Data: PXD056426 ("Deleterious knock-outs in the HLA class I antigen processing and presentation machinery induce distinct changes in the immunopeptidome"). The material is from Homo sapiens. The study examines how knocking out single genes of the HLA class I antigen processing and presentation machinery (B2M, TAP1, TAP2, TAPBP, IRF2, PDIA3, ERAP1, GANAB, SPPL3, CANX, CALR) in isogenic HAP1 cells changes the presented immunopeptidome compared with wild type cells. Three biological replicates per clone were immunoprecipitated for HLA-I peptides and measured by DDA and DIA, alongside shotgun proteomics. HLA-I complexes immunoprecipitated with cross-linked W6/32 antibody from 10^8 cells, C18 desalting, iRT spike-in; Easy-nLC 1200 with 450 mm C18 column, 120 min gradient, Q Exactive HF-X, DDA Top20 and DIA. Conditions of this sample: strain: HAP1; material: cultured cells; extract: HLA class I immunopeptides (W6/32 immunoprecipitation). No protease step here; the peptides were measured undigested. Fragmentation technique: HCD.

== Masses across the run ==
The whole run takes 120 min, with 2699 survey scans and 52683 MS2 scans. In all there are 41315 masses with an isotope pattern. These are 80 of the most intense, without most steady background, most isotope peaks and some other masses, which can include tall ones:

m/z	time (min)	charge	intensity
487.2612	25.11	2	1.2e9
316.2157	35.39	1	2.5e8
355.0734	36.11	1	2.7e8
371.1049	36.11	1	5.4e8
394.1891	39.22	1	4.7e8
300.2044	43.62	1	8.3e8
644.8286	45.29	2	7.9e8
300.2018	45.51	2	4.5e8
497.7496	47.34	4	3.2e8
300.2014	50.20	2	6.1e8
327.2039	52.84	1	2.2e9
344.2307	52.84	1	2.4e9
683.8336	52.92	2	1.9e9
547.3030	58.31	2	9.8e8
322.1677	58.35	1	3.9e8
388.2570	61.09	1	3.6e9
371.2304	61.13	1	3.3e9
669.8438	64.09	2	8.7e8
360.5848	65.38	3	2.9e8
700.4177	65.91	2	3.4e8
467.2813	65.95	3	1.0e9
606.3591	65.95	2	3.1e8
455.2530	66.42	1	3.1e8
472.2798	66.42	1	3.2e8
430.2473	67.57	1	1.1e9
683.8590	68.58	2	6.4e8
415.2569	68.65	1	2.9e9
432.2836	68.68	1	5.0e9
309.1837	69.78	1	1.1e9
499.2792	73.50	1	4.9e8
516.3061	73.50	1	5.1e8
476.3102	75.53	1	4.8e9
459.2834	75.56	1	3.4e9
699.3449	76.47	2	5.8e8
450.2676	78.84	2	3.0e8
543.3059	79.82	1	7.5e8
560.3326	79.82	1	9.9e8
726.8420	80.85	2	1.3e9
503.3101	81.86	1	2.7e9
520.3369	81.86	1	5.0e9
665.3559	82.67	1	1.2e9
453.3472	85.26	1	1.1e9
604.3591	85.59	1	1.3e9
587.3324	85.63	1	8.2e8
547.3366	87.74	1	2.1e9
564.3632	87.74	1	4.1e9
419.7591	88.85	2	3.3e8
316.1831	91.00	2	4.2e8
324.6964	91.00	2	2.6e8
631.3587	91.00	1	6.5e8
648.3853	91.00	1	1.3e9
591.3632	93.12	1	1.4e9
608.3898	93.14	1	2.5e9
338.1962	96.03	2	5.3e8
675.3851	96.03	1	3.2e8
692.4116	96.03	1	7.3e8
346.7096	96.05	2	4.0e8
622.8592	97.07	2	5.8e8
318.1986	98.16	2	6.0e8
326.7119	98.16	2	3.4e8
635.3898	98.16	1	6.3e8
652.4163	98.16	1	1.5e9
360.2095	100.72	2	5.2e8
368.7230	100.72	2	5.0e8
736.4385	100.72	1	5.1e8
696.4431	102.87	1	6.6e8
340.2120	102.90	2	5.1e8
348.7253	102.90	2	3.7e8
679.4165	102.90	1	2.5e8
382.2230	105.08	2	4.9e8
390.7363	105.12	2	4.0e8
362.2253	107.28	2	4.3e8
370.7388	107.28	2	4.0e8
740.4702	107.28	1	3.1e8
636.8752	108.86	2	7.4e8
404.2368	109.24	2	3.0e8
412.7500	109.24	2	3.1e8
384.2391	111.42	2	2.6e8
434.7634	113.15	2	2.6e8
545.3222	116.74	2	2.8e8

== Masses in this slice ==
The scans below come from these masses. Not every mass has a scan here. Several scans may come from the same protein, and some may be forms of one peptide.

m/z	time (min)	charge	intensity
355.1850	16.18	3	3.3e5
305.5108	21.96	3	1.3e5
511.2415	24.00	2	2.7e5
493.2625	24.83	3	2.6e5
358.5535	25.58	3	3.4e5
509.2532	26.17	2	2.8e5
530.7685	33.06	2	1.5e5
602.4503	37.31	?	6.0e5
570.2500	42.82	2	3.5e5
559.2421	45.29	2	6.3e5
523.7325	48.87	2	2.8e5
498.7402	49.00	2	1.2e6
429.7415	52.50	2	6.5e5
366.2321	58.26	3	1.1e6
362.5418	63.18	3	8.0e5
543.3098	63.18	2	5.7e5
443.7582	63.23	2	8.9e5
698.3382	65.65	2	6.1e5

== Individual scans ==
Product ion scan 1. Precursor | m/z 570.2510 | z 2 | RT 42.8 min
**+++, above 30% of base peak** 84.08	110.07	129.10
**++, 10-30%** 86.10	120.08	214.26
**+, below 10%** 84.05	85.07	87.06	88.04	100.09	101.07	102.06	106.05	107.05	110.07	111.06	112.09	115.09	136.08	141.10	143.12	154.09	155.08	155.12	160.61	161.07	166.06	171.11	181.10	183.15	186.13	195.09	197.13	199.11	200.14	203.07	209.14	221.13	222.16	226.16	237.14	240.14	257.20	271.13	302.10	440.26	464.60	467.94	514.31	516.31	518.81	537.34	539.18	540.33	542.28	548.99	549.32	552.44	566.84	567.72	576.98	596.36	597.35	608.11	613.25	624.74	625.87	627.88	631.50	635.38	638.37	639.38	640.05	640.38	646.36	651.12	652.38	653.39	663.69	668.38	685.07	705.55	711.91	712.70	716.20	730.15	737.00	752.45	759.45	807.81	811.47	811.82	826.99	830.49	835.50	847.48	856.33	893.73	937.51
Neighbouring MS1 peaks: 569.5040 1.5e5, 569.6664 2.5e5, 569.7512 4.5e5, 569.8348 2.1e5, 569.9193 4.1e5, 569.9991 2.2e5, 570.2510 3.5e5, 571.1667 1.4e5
Top hit: no peptide assigned

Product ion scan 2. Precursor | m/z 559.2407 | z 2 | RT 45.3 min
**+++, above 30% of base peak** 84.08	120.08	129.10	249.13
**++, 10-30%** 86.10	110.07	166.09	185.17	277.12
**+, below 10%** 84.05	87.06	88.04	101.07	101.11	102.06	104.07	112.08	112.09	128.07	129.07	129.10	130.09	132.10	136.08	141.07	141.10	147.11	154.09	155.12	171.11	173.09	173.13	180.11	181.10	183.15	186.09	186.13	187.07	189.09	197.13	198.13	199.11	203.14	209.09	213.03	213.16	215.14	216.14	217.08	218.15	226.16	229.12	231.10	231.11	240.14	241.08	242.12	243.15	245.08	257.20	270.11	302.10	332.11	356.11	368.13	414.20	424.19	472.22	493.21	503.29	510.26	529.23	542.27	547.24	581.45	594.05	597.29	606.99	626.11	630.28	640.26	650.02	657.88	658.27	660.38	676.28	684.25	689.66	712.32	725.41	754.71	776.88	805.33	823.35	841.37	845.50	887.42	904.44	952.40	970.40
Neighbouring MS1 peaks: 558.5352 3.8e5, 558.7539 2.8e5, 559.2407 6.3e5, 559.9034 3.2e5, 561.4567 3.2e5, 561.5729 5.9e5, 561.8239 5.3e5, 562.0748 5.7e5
Top hit: FEEDSKSEF
How sure: 0.90
Source protein: E3 ubiquitin-protein ligase HECTD1 (HECTD1, Q9ULT8)
Ion assignments: y1 at 166.09, y4 at 510.26, y5 at 597.29, y6 at 712.32, y7 at 841.37, y8 at 970.40, b2 at 277.12, b7 at 823.35, b8 at 952.40, b7-18 at 805.33, a2 at 249.13, internal-EDS at 332.11, imm E-18 at 84.05, imm K-17 at 84.08, imm D at 88.04, imm K at 101.11, imm E at 102.06, imm F at 120.08

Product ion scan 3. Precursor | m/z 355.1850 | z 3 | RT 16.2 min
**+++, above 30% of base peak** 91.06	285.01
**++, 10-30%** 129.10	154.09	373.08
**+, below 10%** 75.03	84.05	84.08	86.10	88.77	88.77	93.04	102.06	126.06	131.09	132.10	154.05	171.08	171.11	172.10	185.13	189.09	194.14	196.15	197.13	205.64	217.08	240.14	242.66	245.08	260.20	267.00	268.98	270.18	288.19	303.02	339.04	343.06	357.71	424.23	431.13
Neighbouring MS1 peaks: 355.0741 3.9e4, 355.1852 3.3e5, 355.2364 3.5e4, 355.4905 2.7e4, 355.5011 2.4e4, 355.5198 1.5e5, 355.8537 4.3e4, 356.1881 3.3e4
Top hit: SEDEKNTKL
How sure: 0.90
Source protein: E3 ubiquitin-protein ligase HECTD1 (HECTD1, Q9ULT8)
Ion assignments: y1 at 132.10, y2 at 260.20, y7^2+ at 424.23, b2 at 217.08, y6-18^2+ at 357.71, a2 at 189.09, imm E-18 at 84.05, imm K-17 at 84.08, imm L/I at 86.10, imm E at 102.06

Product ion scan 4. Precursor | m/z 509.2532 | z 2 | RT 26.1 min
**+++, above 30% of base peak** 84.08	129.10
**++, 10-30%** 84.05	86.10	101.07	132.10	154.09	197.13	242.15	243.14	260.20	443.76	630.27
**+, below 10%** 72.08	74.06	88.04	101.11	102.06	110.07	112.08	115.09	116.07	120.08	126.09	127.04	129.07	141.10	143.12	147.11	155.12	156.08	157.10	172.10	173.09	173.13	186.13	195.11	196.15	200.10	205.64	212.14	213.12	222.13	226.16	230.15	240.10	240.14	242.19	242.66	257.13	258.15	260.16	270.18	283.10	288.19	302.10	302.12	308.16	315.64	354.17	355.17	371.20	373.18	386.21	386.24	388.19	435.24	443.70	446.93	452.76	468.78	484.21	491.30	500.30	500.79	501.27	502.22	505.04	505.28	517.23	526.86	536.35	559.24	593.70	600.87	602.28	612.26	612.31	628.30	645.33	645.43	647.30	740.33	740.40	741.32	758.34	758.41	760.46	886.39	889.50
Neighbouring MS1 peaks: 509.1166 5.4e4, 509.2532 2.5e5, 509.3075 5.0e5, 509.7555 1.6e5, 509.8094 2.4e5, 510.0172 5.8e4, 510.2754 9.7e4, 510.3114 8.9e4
Top hit: KEDEGAQQL
How sure: 0.99
Source protein: Kinesin-like protein KIF7 (KIF7, Q2M1P5)
Ion assignments: y1 at 132.10, y2 at 260.16, y6 at 645.33, b2 at 258.15, b3 at 373.18, b4 at 502.22, b5 at 559.24, b6 at 630.27, b6^2+ at 315.64, b7 at 758.34, b8 at 886.39, b8^2+ at 443.70, y2-18 at 242.15, y2-17 at 243.14, y3-17 at 371.20, y6-17 at 628.30, b2-18 at 240.14, b3-18 at 355.17, b4-18 at 484.21, b6-18 at 612.26, b7-18 at 740.33, a1 at 101.11, a2 at 230.15, a6 at 602.28, internal-GAQ at 257.13, internal-DEG at 302.10, imm E-18 at 84.05, imm K-17 at 84.08, imm L/I at 86.10, imm D at 88.04, imm Q at 101.07, imm E at 102.06

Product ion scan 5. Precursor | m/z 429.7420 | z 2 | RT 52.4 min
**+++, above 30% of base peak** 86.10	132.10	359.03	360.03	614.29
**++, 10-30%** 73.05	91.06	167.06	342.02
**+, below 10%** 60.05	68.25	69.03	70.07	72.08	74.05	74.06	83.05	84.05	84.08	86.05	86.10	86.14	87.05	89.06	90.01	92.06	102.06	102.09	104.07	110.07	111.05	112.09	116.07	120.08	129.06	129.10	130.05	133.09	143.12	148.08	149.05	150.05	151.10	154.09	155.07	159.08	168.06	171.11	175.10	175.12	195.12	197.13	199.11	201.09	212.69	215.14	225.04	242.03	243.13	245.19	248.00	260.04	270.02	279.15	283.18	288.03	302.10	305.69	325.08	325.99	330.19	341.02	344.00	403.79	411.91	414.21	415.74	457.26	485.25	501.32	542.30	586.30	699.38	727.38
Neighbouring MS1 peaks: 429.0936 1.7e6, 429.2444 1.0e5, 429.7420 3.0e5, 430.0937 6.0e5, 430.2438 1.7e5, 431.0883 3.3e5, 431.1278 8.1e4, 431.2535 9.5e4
Top hit: REAGAELL
How sure: 0.90
Runners-up: EQRAEIL [0.05]
Another sequence also explains some of the peaks.
Source protein: Kinesin-like protein KIF7 (KIF7, Q2M1P5) (or a close relative)
Ion assignments for the leading candidate: y1 at 132.10, y2 at 245.19, b4 at 414.21, b5 at 485.25, b5^2+ at 243.13, b6 at 614.29, b7 at 727.38, a5 at 457.26, a6 at 586.30, a7 at 699.38, imm E-18 at 84.05, imm L/I at 86.10, imm E at 102.06, imm R-17 at 112.09

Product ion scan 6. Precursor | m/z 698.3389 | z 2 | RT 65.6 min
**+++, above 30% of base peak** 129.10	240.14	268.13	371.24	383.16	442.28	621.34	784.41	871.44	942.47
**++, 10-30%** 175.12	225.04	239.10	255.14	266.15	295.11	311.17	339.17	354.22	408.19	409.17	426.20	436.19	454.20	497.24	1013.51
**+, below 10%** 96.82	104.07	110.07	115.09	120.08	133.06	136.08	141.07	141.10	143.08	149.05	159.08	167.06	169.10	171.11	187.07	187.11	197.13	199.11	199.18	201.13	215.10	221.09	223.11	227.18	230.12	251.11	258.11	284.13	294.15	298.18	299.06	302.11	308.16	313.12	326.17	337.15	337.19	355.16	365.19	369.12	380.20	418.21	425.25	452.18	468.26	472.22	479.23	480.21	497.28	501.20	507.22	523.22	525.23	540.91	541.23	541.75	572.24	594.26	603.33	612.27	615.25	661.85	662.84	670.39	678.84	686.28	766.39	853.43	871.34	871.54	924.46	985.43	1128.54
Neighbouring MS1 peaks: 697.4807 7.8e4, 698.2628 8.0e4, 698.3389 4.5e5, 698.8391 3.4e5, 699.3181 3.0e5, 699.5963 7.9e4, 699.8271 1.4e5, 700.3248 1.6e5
Top hit: none found

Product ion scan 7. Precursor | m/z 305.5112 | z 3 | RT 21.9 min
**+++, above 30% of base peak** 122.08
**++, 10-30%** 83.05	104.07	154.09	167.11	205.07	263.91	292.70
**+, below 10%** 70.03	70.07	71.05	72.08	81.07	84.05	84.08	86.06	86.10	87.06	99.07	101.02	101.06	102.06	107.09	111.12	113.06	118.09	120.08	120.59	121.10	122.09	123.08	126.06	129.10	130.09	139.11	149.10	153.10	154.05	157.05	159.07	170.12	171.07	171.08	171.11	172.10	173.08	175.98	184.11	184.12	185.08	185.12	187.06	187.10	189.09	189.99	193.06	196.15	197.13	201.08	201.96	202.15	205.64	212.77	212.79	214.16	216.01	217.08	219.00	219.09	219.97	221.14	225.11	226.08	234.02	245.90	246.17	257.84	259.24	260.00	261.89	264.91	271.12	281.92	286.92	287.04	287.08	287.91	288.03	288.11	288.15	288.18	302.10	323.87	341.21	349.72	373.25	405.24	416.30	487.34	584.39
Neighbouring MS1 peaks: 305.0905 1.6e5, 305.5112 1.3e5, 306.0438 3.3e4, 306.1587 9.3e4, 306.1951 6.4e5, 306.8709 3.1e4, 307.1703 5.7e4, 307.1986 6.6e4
Top hit: SENPAKRL
How sure: 0.60
Runners-up: another sequence or form [0.40]
Source protein: 18S rRNA (guanine-N(7))-methyltransferase (BUD23, O43709), if the peptide is right
Ion assignments: y3 at 416.30, y4 at 487.34, y5 at 584.39, y5^2+ at 292.70, y6^2+ at 349.72, b2 at 217.08, y6-17^2+ at 341.21, y7-18^2+ at 405.24, a2 at 189.09, imm P at 70.07, imm E-18 at 84.05, imm K-17 at 84.08, imm L/I at 86.10, imm N at 87.06, imm E at 102.06

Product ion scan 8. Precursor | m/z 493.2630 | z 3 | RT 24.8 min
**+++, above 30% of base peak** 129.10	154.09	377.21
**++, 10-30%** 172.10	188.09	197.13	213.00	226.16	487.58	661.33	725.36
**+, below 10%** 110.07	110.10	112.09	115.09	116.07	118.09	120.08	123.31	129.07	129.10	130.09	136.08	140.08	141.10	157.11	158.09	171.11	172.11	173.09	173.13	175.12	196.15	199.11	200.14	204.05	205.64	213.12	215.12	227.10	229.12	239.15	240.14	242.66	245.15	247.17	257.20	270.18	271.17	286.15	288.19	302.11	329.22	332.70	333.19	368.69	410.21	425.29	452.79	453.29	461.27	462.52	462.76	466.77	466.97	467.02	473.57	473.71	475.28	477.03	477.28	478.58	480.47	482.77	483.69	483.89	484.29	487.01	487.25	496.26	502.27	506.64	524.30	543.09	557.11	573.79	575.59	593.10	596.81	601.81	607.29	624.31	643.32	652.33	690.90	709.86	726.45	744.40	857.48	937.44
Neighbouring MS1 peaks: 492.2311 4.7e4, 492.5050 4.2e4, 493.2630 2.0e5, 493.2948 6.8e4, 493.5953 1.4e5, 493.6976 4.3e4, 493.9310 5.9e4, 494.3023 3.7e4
Top hit: REVRPDTQYTGR
How sure: 0.99
Source protein: 18S rRNA (guanine-N(7))-methyltransferase (BUD23, O43709)
Ion assignments: y1 at 175.12, y3 at 333.19, y4 at 496.26, y5 at 624.31, y6 at 725.36, y8 at 937.44, y10^2+ at 596.81, y11^2+ at 661.33, b2 at 286.15, b4^2+ at 271.17, b6^2+ at 377.21, b11^2+ at 652.33, y1-18 at 157.11, y1-17 at 158.09, y2-17 at 215.12, y5-17 at 607.29, b4-17 at 524.30, b6-17^2+ at 368.69, b11-18^2+ at 643.32, precursor-18^3+ at 487.25, precursor-17^3+ at 487.58, imm R-17 at 112.09, imm Y at 136.08

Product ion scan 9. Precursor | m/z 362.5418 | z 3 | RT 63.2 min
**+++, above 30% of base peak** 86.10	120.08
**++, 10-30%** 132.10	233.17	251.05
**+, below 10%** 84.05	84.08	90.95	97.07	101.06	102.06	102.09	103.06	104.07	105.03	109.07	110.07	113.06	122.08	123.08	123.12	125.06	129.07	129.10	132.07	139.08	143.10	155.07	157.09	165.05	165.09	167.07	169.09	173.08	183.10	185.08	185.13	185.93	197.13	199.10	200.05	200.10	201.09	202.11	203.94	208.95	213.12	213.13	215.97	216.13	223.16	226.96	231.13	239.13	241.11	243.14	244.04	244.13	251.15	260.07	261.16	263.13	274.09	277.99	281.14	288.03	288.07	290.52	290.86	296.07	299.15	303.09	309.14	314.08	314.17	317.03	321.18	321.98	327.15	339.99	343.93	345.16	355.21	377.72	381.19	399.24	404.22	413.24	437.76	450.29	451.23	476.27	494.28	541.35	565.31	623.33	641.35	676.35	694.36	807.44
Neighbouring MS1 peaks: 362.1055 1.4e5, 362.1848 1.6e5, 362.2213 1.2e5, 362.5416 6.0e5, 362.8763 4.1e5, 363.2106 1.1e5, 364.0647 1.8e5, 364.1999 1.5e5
Top hit: FIDKHIAEL
How sure: 0.98
Source protein: Nck-associated protein 1 (NCKAP1, Q9Y2A7)
Ion assignments: y1 at 132.10, b2 at 261.16, b5 at 641.35, b5^2+ at 321.18, b6^2+ at 377.72, b7^2+ at 413.24, y2-18 at 243.14, y3-18 at 314.17, b4-17^2+ at 244.13, b5-18 at 623.33, a2 at 233.17, internal-IA at 185.13, internal-AE at 201.09, internal-HI-28 at 223.16, internal-HI at 251.15, internal-DKH at 381.19, internal-KHIA at 450.29, internal-HIAE at 451.23, internal-IDKH at 494.28, imm E-18 at 84.05, imm K-17 at 84.08, imm L/I at 86.10, imm E at 102.06, imm H at 110.07, imm F at 120.08

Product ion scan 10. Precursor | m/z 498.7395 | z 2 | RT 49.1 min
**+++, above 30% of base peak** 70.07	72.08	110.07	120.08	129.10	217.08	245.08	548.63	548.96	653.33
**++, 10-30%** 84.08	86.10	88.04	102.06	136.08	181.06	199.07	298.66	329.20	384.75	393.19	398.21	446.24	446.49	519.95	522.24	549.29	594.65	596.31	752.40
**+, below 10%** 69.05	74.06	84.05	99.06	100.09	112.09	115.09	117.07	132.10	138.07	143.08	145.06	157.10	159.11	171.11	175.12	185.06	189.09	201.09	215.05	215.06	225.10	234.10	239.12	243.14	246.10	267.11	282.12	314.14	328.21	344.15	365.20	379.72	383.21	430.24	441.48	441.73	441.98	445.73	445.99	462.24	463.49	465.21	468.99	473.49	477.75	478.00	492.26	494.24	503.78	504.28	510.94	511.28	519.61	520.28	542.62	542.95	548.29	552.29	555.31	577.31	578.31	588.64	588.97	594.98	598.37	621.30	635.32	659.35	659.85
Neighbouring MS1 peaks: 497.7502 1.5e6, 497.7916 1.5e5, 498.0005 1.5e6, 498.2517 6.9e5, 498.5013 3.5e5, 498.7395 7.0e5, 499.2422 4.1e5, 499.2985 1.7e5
Top hit: DEVGPTHEL
How sure: 0.99
Source protein: Ribosome biogenesis protein BMS1 homolog (BMS1, Q14692)
Ion assignments: y1 at 132.10, y3 at 398.21, y5 at 596.31, y5^2+ at 298.66, y6 at 653.33, y7 at 752.40, b2 at 245.08, b3 at 344.15, y2-18 at 243.14, y6-18 at 635.32, a1 at 88.04, a2 at 217.08, internal-VG-28 at 129.10, internal-VG at 157.10, internal-TH at 239.12, internal-HE at 267.11, internal-GPTH at 393.19, internal-PTHE at 465.21, imm P at 70.07, imm V at 72.08, imm T at 74.06, imm E-18 at 84.05, imm L/I at 86.10, imm E at 102.06, imm H at 110.07

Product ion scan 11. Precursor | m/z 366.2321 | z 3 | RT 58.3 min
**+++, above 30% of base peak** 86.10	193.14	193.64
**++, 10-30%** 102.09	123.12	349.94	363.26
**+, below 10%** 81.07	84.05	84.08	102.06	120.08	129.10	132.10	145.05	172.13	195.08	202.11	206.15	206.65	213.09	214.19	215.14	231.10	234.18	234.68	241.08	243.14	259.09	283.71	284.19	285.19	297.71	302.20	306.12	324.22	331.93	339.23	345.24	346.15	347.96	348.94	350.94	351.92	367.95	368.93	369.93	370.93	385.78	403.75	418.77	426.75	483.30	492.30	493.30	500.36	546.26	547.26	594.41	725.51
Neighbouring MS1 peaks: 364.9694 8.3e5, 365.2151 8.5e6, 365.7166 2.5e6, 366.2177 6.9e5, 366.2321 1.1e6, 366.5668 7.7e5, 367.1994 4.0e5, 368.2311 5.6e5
Top hit: IEEPKRVLL
How sure: 0.99
Source protein: Grainyhead-like protein 1 homolog (GRHL1, Q9NZI5)
Ion assignments: y1 at 132.10, y4 at 500.36, y6 at 725.51, y6^2+ at 363.26, y8^2+ at 492.30, b2 at 243.14, b7^2+ at 426.75, b8^2+ at 483.30, y7-18^2+ at 418.77, a2 at 215.14, imm E-18 at 84.05, imm K-17 at 84.08, imm L/I at 86.10, imm E at 102.06

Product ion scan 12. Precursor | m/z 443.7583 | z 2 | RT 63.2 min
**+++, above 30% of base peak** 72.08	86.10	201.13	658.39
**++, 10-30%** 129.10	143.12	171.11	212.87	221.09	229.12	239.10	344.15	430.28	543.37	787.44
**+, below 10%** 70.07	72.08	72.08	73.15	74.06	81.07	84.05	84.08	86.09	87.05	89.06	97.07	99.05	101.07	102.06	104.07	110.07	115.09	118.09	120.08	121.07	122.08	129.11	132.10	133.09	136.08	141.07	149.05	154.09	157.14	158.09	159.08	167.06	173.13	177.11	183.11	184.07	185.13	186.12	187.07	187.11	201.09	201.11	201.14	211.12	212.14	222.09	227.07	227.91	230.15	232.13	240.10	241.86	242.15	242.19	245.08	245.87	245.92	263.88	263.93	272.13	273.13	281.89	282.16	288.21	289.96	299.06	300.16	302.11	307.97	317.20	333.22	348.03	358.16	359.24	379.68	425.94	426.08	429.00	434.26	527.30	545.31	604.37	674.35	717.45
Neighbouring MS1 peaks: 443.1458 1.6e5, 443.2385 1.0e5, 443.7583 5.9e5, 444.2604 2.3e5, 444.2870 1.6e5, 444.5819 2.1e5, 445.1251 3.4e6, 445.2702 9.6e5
Top hit: VEDIAARL
How sure: 0.99
Source protein: Sodium/potassium-transporting ATPase subunit alpha-1 (ATP1A1, P05023) (or a close relative)
Ion assignments: y1 at 132.10, y2 at 288.21, y3 at 359.24, y4 at 430.28, y5 at 543.37, y6 at 658.39, y7 at 787.44, b2 at 229.12, b3 at 344.15, a2 at 201.13, internal-DIA at 300.16, internal-EDI at 358.16, imm V at 72.08, imm E-18 at 84.05, imm L/I at 86.10, imm E at 102.06

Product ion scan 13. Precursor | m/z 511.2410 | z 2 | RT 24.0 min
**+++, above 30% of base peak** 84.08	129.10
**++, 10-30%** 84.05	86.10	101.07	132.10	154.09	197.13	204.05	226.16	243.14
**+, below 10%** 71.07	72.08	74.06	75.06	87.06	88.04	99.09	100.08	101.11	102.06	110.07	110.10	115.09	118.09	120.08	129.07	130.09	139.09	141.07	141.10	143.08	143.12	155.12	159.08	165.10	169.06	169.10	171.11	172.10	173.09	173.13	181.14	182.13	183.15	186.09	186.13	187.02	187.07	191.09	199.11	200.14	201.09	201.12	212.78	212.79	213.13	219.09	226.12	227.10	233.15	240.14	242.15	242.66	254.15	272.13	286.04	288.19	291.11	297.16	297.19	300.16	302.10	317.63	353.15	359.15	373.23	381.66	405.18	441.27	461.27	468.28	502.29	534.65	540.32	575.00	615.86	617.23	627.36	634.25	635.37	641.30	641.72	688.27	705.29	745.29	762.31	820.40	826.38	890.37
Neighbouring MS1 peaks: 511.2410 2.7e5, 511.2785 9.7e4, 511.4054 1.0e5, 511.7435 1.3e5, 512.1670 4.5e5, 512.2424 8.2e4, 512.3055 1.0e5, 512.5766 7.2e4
Top hit: KEM[+15.9949]DNAGQL
How sure: 0.99
Source protein: Palmitoyl-protein thioesterase 1 (PPT1, P50897)
Ion assignments: y1 at 132.10, b3 at 405.18, b5 at 634.25, b5^2+ at 317.63, b6 at 705.29, b6^2+ at 353.15, b7 at 762.31, b7^2+ at 381.66, b8 at 890.37, y2-18 at 242.15, y2-17 at 243.14, y3-17 at 300.16, b2-18 at 240.14, b5-17 at 617.23, b6-64 at 641.30, b6-17 at 688.27, b7-17 at 745.29, b8-64 at 826.38, a1 at 101.11, imm E-18 at 84.05, imm K-17 at 84.08, imm L/I at 86.10, imm N at 87.06, imm D at 88.04, imm Q at 101.07, imm E at 102.06

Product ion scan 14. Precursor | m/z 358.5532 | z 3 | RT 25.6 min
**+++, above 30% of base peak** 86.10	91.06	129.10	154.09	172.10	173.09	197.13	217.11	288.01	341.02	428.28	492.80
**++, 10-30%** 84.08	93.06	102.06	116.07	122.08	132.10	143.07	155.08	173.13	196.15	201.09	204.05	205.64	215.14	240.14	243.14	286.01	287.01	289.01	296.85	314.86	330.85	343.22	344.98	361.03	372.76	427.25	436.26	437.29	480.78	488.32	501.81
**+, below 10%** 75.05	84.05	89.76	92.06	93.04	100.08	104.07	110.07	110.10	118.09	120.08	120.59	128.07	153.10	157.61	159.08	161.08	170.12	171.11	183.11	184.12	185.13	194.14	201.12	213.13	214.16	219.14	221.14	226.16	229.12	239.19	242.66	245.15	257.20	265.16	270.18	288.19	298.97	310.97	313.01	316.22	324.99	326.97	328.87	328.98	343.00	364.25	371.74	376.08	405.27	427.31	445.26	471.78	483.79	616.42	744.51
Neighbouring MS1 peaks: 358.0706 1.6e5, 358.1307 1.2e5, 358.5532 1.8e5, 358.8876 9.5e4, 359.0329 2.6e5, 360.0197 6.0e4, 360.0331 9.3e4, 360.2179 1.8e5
Top hit: AEEKKRLSL
How sure: 0.99
Source protein: Calcium-independent phospholipase A2-gamma (PNPLA8, Q9NP80)
Ion assignments: y1 at 132.10, y2 at 219.14, y4 at 488.32, y5 at 616.42, y6 at 744.51, y6^2+ at 372.76, y7^2+ at 437.29, y8^2+ at 501.81, b2 at 201.09, b8^2+ at 471.78, y2-18 at 201.12, y6-17^2+ at 364.25, y7-18^2+ at 428.28, y8-18^2+ at 492.80, a2 at 173.09, imm E-18 at 84.05, imm K-17 at 84.08, imm L/I at 86.10, imm E at 102.06

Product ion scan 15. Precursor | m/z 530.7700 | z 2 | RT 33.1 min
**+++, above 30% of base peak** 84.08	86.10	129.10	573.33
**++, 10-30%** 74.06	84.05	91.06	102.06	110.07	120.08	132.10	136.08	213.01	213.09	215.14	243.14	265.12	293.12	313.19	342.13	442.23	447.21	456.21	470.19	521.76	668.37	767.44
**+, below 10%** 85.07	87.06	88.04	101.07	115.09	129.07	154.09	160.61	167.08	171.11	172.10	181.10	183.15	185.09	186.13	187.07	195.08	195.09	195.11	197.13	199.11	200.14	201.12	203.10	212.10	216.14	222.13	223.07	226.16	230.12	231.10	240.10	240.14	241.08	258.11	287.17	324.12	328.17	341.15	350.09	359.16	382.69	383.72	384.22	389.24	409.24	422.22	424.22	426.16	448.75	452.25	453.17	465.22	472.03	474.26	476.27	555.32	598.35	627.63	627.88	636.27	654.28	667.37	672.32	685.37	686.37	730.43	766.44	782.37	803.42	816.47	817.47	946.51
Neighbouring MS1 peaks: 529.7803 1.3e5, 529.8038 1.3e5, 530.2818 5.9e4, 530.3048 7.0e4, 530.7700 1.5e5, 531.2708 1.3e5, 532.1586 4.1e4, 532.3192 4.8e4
Top hit: QETEPSKEL
How sure: 0.99
Source protein: Cell cycle progression protein 1 (CCPG1, Q9ULG6)
Ion assignments: y1 at 132.10, y3 at 389.24, y4 at 476.27, y5 at 573.33, y5^2+ at 287.17, y7 at 803.42, b2 at 258.11, b3 at 359.16, b8^2+ at 465.22, y2-18 at 243.14, y5-18 at 555.32, b2-18 at 240.10, b2-17 at 241.08, b3-18 at 341.15, b3-17 at 342.13, b4-18 at 470.19, b6-18 at 654.28, b7-18 at 782.37, b8-18^2+ at 456.21, a1 at 101.07, a2 at 230.12, precursor-18^2+ at 521.76, internal-PSK at 313.19, internal-EPSK at 442.23, imm T at 74.06, imm E-18 at 84.05, imm K-17 at 84.08, imm L/I at 86.10, imm E at 102.06

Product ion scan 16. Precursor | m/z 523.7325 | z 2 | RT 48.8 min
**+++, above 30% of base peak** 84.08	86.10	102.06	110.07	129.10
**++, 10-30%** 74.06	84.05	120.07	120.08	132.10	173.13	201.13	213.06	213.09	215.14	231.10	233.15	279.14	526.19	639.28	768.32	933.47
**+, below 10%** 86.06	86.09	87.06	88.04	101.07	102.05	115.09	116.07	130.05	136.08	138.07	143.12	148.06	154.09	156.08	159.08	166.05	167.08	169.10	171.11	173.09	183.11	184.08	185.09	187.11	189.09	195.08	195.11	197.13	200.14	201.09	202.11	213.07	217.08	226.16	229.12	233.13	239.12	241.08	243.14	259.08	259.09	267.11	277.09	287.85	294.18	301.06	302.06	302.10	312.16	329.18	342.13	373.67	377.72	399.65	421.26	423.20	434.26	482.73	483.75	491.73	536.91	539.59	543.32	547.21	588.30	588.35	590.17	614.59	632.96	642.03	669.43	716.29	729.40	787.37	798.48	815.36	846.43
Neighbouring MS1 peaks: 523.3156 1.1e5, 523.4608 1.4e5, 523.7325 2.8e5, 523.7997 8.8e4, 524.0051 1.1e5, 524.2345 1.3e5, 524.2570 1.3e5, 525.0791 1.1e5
Top hit: HEGSDIEM[+15.9949]L
How sure: 0.99
Source protein: Cell cycle progression protein 1 (CCPG1, Q9ULG6)
Ion assignments: y1 at 132.10, y2 at 279.14, b2 at 267.11, b5 at 526.19, b6 at 639.28, b7 at 768.32, y2-64 at 215.14, a2 at 239.12, precursor-64^2+ at 491.73, imm E-18 at 84.05, imm L/I at 86.10, imm D at 88.04, imm E at 102.06, imm H at 110.07

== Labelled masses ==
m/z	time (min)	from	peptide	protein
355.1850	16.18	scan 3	SEDEKNTKL	HECTD1
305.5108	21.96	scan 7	SENPAKRL (uncertain)	BUD23, if the peptide is right
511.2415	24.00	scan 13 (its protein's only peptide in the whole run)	KEM[+15.9949]DNAGQL	PPT1 (rests on one peptide)
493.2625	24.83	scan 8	REVRPDTQYTGR	BUD23
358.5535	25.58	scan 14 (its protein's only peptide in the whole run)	AEEKKRLSL	PNPLA8 (rests on one peptide)
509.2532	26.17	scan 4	KEDEGAQQL	KIF7
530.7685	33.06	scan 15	QETEPSKEL	CCPG1
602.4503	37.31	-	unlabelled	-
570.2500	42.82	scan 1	unlabelled	-
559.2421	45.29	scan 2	FEEDSKSEF	HECTD1
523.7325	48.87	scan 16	HEGSDIEM[+15.9949]L	CCPG1
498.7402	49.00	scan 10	DEVGPTHEL	BMS1
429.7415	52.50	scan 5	REAGAELL	KIF7 (or a close relative)
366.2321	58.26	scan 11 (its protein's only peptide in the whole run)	IEEPKRVLL	GRHL1 (rests on one peptide)
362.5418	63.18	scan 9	FIDKHIAEL	NCKAP1
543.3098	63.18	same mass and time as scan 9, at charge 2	FIDKHIAEL	NCKAP1
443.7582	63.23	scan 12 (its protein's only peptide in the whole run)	VEDIAARL	ATP1A1 (or a close relative) (rests on one peptide)
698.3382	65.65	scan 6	unlabelled	-

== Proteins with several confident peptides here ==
- Scans 2 and 3: 2 peptides of E3 ubiquitin-protein ligase HECTD1 (HECTD1, Q9ULT8). These scans cover residues 2319-2327 and 2380-2388 of its 2610 residues.
- Scans 4 and 5: 2 peptides of Kinesin-like protein KIF7 (KIF7, Q2M1P5). These scans cover residues 481-489 and 602-609 of its 1343 residues. 1 of the peptides could also come from a close relative.
- Scans 15 and 16: 2 peptides of Cell cycle progression protein 1 (CCPG1, Q9ULG6). These scans cover residues 19-27 and 198-206 of its 757 residues.